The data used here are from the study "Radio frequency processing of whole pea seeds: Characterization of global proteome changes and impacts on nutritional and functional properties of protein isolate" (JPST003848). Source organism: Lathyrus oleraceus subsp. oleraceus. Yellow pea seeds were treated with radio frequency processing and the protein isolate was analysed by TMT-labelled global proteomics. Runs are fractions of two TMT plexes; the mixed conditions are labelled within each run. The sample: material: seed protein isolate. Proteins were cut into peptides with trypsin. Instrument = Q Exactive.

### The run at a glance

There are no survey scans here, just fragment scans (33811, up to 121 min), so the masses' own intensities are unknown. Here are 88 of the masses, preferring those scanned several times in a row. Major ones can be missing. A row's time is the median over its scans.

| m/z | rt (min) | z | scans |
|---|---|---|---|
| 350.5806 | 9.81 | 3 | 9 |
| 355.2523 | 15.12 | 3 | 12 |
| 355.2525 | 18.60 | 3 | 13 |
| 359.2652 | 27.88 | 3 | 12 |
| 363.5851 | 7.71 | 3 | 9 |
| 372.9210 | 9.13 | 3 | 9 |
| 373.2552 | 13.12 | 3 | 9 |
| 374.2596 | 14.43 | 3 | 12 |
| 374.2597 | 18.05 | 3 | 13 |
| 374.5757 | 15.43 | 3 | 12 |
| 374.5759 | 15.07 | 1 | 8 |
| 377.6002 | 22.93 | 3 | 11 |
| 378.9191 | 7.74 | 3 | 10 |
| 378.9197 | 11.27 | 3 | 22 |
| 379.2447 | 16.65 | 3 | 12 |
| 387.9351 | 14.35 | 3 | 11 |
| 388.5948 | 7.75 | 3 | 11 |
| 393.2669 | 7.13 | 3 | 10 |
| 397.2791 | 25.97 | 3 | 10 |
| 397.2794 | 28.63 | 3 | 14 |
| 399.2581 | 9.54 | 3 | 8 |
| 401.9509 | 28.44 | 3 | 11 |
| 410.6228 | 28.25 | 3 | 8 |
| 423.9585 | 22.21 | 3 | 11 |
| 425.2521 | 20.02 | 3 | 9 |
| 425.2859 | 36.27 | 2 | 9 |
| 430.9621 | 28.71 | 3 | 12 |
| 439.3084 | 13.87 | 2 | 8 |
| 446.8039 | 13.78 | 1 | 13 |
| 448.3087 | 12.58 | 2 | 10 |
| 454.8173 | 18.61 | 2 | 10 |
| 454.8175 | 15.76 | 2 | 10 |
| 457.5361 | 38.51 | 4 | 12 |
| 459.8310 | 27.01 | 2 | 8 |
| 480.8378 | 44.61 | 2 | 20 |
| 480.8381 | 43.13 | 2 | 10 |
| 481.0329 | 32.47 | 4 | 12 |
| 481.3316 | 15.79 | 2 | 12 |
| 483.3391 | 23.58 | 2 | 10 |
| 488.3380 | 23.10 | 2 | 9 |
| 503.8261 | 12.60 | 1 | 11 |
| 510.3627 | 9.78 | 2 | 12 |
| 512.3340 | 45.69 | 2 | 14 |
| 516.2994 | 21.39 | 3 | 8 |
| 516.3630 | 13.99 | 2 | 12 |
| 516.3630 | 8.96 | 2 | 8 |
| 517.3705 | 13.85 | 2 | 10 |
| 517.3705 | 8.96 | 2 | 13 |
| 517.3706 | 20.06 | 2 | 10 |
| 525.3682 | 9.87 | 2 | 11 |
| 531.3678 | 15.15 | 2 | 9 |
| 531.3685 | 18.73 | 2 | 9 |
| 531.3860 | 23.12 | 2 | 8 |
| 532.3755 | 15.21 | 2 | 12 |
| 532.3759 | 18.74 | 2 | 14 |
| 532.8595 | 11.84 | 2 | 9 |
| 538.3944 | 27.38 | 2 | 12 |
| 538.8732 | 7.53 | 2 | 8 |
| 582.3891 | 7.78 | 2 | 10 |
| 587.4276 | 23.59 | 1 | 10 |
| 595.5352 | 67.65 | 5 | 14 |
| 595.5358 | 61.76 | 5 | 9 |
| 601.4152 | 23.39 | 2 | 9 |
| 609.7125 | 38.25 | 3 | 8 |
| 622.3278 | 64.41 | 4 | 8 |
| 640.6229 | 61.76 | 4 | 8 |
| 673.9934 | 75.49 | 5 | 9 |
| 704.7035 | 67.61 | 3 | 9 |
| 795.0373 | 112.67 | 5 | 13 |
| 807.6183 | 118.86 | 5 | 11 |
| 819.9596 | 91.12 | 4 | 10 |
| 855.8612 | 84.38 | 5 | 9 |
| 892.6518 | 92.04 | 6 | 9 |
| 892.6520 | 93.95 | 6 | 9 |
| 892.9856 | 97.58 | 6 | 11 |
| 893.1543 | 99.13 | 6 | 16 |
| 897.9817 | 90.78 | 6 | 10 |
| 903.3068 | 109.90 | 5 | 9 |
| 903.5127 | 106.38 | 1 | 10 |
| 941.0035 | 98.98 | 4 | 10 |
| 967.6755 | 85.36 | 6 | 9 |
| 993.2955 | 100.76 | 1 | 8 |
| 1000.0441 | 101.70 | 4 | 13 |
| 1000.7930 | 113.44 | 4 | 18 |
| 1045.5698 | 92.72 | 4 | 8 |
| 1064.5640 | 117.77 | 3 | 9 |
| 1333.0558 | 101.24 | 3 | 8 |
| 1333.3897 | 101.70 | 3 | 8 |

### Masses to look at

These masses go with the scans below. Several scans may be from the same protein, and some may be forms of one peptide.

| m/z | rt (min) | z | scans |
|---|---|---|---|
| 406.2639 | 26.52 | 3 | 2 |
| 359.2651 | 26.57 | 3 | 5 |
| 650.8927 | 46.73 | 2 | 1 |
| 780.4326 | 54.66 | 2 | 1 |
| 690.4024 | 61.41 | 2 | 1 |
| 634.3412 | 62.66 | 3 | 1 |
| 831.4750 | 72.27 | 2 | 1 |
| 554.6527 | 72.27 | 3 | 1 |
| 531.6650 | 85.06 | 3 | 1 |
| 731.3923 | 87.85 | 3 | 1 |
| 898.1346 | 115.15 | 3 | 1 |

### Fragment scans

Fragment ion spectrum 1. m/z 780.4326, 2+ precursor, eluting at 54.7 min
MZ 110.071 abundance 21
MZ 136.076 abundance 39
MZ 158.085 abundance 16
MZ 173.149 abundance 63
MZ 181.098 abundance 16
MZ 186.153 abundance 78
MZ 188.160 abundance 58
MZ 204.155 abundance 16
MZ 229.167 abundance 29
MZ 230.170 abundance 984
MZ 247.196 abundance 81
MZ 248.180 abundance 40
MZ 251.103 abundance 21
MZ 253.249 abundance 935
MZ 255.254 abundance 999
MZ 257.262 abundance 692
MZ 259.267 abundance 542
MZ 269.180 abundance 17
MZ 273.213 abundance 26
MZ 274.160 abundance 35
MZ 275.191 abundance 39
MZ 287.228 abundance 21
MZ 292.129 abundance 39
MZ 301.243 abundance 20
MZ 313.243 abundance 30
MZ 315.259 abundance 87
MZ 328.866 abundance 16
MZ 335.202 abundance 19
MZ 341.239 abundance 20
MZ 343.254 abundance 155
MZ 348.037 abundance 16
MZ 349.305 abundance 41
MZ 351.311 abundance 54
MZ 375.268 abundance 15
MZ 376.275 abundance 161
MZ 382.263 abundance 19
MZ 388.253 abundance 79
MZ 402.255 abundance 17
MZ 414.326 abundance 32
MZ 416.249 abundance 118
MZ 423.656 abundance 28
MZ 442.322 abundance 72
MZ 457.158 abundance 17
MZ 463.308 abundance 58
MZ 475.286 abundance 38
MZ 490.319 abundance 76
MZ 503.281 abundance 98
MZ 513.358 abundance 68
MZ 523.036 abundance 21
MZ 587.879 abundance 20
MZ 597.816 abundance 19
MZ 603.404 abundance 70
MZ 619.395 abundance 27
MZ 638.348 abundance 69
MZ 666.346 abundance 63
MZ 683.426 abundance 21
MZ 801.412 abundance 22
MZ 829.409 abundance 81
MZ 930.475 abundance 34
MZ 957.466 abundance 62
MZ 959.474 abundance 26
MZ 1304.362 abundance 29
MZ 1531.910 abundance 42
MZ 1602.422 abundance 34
Match: [+229.1629]-WSYYQINK[+229.1629]
Chance of being right: 90%
From: Nudix hydrolase 3 (KIW84_040839, A0A9D4X8K8)
Annotated peaks: Imm-Y (136.076); tag ion (230.170); y1 (376.275); a1 (388.253); b1 (416.249); a2 (475.286); y2 (490.319); b2 (503.281); y3 (603.404); a3 (638.348); b3 (666.346); a4 (801.412); b4 (829.409); b5 (957.466)

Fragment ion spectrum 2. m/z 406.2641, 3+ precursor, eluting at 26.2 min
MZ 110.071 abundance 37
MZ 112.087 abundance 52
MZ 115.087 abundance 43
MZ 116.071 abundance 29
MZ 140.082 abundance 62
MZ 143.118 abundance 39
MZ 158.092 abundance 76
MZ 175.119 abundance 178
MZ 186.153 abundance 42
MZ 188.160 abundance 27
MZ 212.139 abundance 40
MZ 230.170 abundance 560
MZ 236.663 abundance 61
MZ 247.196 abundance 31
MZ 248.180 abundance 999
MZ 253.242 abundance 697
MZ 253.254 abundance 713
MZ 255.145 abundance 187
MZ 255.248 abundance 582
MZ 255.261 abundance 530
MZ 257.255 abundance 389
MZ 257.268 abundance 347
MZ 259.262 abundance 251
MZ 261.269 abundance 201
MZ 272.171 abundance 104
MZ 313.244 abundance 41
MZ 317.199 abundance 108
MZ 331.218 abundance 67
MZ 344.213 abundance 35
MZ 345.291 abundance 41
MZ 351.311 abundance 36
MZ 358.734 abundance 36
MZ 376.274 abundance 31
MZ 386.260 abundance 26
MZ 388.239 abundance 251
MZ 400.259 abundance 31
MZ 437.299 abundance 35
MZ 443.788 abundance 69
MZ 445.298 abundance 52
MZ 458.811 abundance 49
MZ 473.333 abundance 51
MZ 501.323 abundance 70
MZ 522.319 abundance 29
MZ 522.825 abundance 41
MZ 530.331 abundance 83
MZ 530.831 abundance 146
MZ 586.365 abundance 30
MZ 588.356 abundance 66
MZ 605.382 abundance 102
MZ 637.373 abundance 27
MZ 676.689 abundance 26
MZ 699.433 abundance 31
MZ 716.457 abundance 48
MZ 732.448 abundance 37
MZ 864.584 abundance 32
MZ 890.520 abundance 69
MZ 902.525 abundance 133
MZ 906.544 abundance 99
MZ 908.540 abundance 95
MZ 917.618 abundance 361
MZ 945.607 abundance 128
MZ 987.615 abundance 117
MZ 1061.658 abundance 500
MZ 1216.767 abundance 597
Match: [+229.1629]-TGISK[+229.1629]PR
Chance of being right: 90%
From: Nudix hydrolase 3 (KIW84_040839, A0A9D4X8K8)
Annotated peaks: Imm-R-NH3 (112.087); y1-NH3 (158.092); y1 (175.119); tag ion (230.170); y2-NH3 (255.145); y2 (272.171); b1 (331.218); y4²⁺ (358.734); b2 (388.239); precursor-H2O³⁺ (400.259); y6²⁺ (443.788); a3 (473.333); b3 (501.323); b4 (588.356); y4-NH3 (699.433); y4 (716.457); a5 (917.618); b5 (945.607)

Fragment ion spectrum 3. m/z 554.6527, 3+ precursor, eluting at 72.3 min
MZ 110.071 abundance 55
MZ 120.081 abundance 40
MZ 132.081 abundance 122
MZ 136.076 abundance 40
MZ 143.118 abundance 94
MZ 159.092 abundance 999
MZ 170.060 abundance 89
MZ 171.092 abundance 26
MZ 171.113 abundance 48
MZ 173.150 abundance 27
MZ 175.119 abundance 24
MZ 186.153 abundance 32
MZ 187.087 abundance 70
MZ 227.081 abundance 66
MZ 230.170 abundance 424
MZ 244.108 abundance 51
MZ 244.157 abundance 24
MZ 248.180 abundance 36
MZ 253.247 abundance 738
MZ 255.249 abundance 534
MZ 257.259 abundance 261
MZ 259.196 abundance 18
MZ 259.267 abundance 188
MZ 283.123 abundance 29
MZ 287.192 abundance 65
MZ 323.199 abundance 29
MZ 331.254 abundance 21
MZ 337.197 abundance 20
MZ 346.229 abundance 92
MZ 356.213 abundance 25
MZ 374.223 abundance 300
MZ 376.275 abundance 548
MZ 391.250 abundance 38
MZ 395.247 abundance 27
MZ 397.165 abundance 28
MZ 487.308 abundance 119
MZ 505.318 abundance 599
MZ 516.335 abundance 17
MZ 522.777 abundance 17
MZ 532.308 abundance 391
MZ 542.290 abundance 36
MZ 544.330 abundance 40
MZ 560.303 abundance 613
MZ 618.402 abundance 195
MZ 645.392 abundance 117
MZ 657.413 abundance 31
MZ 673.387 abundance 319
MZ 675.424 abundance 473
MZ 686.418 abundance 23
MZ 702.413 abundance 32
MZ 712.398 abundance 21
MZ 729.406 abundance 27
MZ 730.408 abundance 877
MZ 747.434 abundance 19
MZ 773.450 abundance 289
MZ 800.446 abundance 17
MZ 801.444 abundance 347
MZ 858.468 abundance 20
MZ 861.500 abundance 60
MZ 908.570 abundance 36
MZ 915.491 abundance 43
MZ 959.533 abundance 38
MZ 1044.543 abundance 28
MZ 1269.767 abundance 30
Match: [+229.1629]-GSWLGAWGLEK[+229.1629]
Chance of being right: 99%
From: Long chain acyl-CoA synthetase 8 (KIW84_053074, A0A9D4WRR2)
Annotated peaks: internal-LG-CO (143.118); Imm-W (159.092); internal-LG (171.113); tag ion (230.170); internal-WG (244.108); y2-H2O²⁺ (244.157); a1 (259.196); b1 (287.192); a2 (346.229); b2-H2O (356.213); b2 (374.223); y1 (376.275); y2-H2O (487.308); y2 (505.318); a3 (532.308); b3-H2O (542.290); b3 (560.303); y3 (618.402); a4 (645.392); y4-H2O (657.413); b4 (673.387); y4 (675.424); a5 (702.413); b5-H2O (712.398); b5 (730.408); a6 (773.450); b6 (801.444); y5 (861.500); b8 (1044.543)

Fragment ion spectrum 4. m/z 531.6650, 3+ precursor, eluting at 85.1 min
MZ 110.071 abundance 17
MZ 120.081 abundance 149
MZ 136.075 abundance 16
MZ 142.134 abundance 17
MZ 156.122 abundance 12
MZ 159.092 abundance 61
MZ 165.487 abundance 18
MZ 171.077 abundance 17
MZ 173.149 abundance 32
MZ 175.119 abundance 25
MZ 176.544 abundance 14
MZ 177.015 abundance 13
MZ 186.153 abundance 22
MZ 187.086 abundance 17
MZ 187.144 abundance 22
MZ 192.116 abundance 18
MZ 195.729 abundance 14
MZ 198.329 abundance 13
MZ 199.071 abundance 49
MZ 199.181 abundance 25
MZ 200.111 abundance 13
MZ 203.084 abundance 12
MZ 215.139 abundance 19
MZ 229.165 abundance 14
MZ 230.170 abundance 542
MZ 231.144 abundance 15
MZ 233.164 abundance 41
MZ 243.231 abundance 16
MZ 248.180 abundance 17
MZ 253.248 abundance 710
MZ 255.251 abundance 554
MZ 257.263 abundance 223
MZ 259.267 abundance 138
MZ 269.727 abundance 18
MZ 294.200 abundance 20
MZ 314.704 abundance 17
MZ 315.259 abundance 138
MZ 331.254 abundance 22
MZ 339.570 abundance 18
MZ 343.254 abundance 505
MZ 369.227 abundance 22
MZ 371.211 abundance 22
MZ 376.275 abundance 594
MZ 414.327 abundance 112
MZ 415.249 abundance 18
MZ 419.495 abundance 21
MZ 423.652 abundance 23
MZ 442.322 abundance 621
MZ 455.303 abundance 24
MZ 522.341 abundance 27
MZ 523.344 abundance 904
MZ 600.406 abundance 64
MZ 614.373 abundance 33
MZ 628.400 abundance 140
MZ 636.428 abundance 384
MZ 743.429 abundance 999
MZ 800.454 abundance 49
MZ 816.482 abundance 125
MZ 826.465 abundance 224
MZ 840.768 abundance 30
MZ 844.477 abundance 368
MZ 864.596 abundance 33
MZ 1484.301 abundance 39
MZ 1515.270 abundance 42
Match: [+229.1629]-LVWDTIIFK[+229.1629]
Chance of being right: 99%
From: Long chain acyl-CoA synthetase 8 (KIW84_053074, A0A9D4WRR2)
Annotated peaks: Imm-F (120.081); Imm-W (159.092); internal-TI-CO (187.144); internal-TI (215.139); tag ion (230.170); a1 (315.259); b1 (343.254); y1 (376.275); a2 (414.327); b2 (442.322); y2 (523.344); a3 (600.406); b3 (628.400); y3 (636.428); b4 (743.429); a5 (816.482); b5-H2O (826.465); b5 (844.477)

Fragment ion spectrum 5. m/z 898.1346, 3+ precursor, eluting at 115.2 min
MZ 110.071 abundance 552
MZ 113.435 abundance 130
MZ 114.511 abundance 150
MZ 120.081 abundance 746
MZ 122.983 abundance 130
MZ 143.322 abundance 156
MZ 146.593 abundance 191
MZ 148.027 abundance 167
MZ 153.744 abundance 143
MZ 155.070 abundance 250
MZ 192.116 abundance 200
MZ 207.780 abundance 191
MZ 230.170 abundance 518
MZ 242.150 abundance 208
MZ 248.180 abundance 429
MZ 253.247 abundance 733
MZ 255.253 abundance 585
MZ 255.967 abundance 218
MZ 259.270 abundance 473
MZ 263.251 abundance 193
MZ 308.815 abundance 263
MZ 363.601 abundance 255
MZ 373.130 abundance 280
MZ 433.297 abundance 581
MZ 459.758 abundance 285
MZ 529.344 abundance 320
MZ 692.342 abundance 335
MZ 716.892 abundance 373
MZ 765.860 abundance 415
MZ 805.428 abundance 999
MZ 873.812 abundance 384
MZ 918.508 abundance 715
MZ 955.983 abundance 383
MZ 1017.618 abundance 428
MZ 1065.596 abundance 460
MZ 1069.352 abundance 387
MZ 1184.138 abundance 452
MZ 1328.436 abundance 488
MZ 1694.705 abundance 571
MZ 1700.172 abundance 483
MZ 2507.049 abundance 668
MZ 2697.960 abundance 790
Match: [+229.1629]-DAFELIFVFLQEC[+45.9877]VTNN[+0.9840]GK[+229.1629]
Chance of being right: 50%
Could also be: [+229.1629]-DAFELIFVFLQEC[+45.9877]VTNNGK[+229.1629] as its M+1 isotope 10%
A deamidated peptide is hard to tell from a heavier isotope of the unmodified one.
From: Nudix hydrolase 3 (KIW84_040839, A0A9D4X8K8), if the peptide is right
Annotated peaks for the first candidate: Imm-F (120.081); tag ion (230.170); y2 (433.297); b4 (692.342); b5 (805.428); b6 (918.508); b7 (1065.596)

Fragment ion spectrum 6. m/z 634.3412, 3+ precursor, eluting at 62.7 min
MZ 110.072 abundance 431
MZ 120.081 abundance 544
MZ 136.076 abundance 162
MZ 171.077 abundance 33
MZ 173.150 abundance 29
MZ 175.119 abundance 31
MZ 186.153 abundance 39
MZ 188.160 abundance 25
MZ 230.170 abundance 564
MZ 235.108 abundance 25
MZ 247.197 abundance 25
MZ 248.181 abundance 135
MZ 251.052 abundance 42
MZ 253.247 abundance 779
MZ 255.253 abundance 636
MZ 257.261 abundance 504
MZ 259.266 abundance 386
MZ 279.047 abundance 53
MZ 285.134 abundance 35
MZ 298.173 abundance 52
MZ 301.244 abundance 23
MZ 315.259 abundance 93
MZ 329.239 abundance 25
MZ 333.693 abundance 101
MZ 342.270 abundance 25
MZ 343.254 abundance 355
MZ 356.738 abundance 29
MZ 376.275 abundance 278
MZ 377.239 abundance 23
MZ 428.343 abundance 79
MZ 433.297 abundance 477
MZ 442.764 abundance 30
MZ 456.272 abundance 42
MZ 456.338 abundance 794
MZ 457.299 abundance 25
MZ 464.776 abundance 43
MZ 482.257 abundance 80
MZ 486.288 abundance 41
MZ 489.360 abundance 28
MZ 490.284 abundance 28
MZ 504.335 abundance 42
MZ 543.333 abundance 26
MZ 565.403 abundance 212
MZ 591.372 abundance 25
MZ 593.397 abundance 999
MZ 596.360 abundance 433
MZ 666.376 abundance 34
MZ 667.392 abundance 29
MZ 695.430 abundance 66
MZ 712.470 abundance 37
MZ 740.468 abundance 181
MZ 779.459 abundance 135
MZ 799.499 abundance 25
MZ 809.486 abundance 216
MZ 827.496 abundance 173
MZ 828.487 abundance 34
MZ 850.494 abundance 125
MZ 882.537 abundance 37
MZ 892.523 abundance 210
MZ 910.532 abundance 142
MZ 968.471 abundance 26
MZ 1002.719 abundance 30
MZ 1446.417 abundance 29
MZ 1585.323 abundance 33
Match: [+229.1629]-LIHFSTC[+45.9877]EVYGK[+229.1629]
Chance of being right: 90%
From: UDP-glucuronate decarboxylase (KIW84_074518, A0A9D4VSL6)
Annotated peaks: Imm-H (110.072); Imm-F (120.081); Imm-Y (136.076); tag ion (230.170); internal-FS (235.108); internal-TC[+45.9877] (251.052); internal-C[+45.9877]E (279.047); internal-HF (285.134); a1 (315.259); b1 (343.254); y1 (376.275); a2 (428.343); y2 (433.297); b2 (456.338); b6²⁺ (464.776); a3 (565.403); b3 (593.397); y3 (596.360); y4 (695.430); a4 (712.470); b4 (740.468); a5 (799.499); b5-H2O (809.486); b5 (827.496); b6-H2O (910.532)

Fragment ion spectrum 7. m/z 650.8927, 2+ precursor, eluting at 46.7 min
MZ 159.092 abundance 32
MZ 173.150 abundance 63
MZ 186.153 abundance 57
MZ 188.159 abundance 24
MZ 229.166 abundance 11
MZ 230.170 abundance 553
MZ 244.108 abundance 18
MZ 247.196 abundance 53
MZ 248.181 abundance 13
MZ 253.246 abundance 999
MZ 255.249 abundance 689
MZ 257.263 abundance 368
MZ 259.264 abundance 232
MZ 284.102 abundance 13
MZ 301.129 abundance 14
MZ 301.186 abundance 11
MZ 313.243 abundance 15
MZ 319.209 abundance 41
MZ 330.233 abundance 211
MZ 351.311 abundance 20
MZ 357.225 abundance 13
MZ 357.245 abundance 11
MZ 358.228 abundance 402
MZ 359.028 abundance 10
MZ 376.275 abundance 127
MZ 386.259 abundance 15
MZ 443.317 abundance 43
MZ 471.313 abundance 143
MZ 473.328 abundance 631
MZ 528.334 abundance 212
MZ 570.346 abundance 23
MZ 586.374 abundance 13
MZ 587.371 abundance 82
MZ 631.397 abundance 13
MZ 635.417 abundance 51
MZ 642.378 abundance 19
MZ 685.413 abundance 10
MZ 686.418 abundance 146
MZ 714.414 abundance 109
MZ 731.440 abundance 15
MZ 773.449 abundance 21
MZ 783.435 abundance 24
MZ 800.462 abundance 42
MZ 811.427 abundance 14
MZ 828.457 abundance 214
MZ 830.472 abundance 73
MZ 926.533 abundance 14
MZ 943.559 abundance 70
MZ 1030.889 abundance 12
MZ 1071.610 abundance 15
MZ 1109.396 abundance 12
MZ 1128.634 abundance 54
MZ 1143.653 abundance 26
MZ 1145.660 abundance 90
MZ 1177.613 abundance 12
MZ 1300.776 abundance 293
Match: [+229.1629]-QLGWNPK[+229.1629]
Chance of being right: 99%
From: UDP-glucuronate decarboxylase (KIW84_074518, A0A9D4VSL6)
Annotated peaks: Imm-W (159.092); tag ion (230.170); a1 (330.233); b1 (358.228); y1 (376.275); a2 (443.317); b2 (471.313); y2 (473.328); b3 (528.334); y3-NH3 (570.346); y3 (587.371); precursor-NH3²⁺ (642.378); a4 (686.418); b4 (714.414); y4 (773.449); a5 (800.462); b5-NH3 (811.427); b5 (828.457); y5 (830.472); y6-NH3 (926.533); y6 (943.559); precursor (1300.776)

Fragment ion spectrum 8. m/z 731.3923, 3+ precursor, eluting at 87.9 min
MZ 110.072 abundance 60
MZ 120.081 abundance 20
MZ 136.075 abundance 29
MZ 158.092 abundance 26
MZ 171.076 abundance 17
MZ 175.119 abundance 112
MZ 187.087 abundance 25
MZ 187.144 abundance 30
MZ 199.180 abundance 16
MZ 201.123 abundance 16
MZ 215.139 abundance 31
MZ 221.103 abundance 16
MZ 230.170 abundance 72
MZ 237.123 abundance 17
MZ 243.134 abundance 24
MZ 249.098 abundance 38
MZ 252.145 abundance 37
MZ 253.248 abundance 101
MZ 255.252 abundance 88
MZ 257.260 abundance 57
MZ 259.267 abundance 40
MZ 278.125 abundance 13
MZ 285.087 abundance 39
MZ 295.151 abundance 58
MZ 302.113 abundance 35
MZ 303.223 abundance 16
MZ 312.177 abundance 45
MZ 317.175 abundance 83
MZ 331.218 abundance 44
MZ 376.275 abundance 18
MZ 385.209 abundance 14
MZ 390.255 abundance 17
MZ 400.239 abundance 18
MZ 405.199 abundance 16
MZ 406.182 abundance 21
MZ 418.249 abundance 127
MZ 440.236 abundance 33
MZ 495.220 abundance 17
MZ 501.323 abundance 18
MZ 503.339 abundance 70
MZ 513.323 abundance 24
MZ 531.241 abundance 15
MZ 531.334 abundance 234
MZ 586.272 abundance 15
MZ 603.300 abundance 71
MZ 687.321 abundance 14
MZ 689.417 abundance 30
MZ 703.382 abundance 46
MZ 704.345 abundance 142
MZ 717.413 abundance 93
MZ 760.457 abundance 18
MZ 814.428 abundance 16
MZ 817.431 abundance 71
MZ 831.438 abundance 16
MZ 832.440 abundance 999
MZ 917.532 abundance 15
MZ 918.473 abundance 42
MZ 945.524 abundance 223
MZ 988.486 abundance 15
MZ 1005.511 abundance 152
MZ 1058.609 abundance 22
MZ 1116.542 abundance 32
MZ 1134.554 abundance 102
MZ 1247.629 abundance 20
Match: [+229.1629]-TSLWDLLESTLTYQHR
Chance of being right: 99%
From: UDP-glucuronate decarboxylase (KIW84_074518, A0A9D4VSL6)
Annotated peaks: Imm-H (110.072); Imm-Y (136.075); y1-NH3 (158.092); y1 (175.119); internal-TL-CO (187.144); internal-SL (201.123); internal-TL (215.139); tag ion (230.170); internal-LE (243.134); y2-NH3 (295.151); internal-WD (302.113); a1 (303.223); y2 (312.177); b1 (331.218); a2 (390.255); b2-H2O (400.239); b2 (418.249); y3 (440.236); a3 (503.339); b3-H2O (513.323); b3 (531.334); y4-NH3 (586.272); y4 (603.300); y5-NH3 (687.321); a4 (689.417); y5 (704.345); b4 (717.413); b5-H2O (814.428); y6 (817.431); b5 (832.440); a6 (917.532); y7 (918.473); b6 (945.524); y8-NH3 (988.486); y8 (1005.511); b7 (1058.609); y9-H2O (1116.542); y9 (1134.554); y10 (1247.629)

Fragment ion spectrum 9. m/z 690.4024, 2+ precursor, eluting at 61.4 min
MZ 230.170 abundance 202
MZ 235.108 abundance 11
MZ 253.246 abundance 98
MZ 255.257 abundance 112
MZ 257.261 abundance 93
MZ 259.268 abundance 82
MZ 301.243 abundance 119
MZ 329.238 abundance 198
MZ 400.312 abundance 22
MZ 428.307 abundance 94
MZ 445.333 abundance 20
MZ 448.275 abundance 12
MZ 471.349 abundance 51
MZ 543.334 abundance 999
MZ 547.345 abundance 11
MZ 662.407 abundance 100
Match: no peptide assigned

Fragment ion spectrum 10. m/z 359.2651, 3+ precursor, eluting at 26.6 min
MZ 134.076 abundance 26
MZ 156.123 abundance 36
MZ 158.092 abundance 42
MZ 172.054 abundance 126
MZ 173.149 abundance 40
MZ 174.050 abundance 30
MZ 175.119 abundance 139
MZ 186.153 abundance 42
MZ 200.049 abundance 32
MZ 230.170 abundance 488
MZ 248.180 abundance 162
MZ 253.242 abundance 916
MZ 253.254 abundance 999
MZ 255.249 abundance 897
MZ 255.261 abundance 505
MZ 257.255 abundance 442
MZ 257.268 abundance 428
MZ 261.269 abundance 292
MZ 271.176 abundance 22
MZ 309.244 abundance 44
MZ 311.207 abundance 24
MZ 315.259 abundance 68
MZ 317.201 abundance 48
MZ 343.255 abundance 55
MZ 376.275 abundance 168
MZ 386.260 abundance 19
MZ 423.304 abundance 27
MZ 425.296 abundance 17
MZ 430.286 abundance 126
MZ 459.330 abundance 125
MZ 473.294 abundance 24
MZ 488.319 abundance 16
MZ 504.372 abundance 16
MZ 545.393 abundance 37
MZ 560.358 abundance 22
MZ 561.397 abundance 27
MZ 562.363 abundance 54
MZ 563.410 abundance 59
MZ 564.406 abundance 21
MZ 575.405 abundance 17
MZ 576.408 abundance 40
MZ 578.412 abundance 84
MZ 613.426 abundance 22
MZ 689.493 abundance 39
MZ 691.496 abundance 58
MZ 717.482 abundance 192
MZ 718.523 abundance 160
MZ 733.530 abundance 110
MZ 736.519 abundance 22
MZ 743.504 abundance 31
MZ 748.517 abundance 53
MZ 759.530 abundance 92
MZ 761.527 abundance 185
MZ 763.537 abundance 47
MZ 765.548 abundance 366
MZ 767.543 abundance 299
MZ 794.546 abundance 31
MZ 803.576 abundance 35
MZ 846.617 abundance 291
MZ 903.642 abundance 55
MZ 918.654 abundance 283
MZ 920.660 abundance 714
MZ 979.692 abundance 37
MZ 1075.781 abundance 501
Match: unidentified

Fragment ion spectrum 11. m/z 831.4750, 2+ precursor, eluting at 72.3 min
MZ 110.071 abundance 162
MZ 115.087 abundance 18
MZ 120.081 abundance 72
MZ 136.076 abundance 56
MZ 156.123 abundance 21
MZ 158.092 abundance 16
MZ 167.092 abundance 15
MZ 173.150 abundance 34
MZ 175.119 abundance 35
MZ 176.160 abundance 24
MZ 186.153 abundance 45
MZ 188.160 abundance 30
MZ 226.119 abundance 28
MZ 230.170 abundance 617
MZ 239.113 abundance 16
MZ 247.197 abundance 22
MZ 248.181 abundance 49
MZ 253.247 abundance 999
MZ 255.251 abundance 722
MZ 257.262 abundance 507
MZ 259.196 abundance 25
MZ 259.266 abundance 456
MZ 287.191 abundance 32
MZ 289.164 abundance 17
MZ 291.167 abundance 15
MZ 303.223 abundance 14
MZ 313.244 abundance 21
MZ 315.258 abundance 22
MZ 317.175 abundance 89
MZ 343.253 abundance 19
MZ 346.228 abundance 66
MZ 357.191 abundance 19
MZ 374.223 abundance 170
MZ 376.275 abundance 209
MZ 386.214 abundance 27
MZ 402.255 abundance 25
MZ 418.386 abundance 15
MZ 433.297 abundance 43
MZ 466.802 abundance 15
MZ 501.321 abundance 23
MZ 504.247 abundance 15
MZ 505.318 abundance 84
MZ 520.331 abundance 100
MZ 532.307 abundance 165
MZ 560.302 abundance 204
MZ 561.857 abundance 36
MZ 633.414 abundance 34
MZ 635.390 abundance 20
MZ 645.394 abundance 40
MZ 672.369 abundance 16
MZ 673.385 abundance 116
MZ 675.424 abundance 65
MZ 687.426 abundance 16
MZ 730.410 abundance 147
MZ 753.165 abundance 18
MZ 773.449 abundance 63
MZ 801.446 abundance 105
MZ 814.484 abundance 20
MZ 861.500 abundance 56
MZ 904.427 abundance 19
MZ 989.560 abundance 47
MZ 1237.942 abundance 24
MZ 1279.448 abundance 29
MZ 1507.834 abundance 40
Same neutral mass as scan 3, at another charge and at about the same time. Recurring here: that scan's b3, b4, b5, b6, y1, y2, y4 and y5.
Match: [+229.1629]-GSWLGAWGLEK[+229.1629]
Chance of being right: 99%
From: Long chain acyl-CoA synthetase 8 (KIW84_053074, A0A9D4WRR2)
Annotated peaks: tag ion (230.170); a1 (259.196); b1 (287.191); a2 (346.228); internal-WLG (357.191); b2 (374.223); y1 (376.275); y2 (505.318); a3 (532.307); b3 (560.302); a4 (645.394); b4 (673.385); y4 (675.424); b5 (730.410); a6 (773.449); b6 (801.446); y5 (861.500); y7 (989.560)

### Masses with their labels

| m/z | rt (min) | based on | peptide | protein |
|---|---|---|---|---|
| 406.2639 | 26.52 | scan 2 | [+229.1629]-TGISK[+229.1629]PR | Nudix hydrolase 3 (A0A9D4X8K8) |
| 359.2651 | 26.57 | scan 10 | unknown | - |
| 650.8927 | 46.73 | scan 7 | [+229.1629]-QLGWNPK[+229.1629] | UDP-glucuronate decarboxylase (A0A9D4VSL6) |
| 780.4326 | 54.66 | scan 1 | [+229.1629]-WSYYQINK[+229.1629] | Nudix hydrolase 3 (A0A9D4X8K8) |
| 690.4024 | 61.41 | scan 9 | unknown | - |
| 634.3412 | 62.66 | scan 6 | [+229.1629]-LIHFSTC[+45.9877]EVYGK[+229.1629] | UDP-glucuronate decarboxylase (A0A9D4VSL6) |
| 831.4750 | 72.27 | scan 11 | [+229.1629]-GSWLGAWGLEK[+229.1629] | Long chain acyl-CoA synthetase 8 (A0A9D4WRR2) |
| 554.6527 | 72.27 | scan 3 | [+229.1629]-GSWLGAWGLEK[+229.1629] | Long chain acyl-CoA synthetase 8 (A0A9D4WRR2) |
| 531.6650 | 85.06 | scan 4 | [+229.1629]-LVWDTIIFK[+229.1629] | Long chain acyl-CoA synthetase 8 (A0A9D4WRR2) |
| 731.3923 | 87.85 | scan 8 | [+229.1629]-TSLWDLLESTLTYQHR | UDP-glucuronate decarboxylase (A0A9D4VSL6) |
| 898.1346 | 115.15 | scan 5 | [+229.1629]-DAFELIFVFLQEC[+45.9877]VTNN[+0.9840]GK[+229.1629] (uncertain) | Nudix hydrolase 3 (A0A9D4X8K8), if the peptide is right |

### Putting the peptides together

- Scans 1 and 2: 2 peptides of Nudix hydrolase 3 (KIW84_040839, A0A9D4X8K8). These scans cover residues 37-43 and 288-295 of its 788 residues. Scan 5 may belong here too.
- Scans 3, 4 and 11: 2 peptides of Long chain acyl-CoA synthetase 8 (KIW84_053074, A0A9D4WRR2). These scans cover residues 423-442 of its 726 residues.
- Scans 6, 7 and 8: 3 peptides of UDP-glucuronate decarboxylase (KIW84_074518, A0A9D4VSL6). These scans cover residues 135-146 and 352-374 of its 390 residues.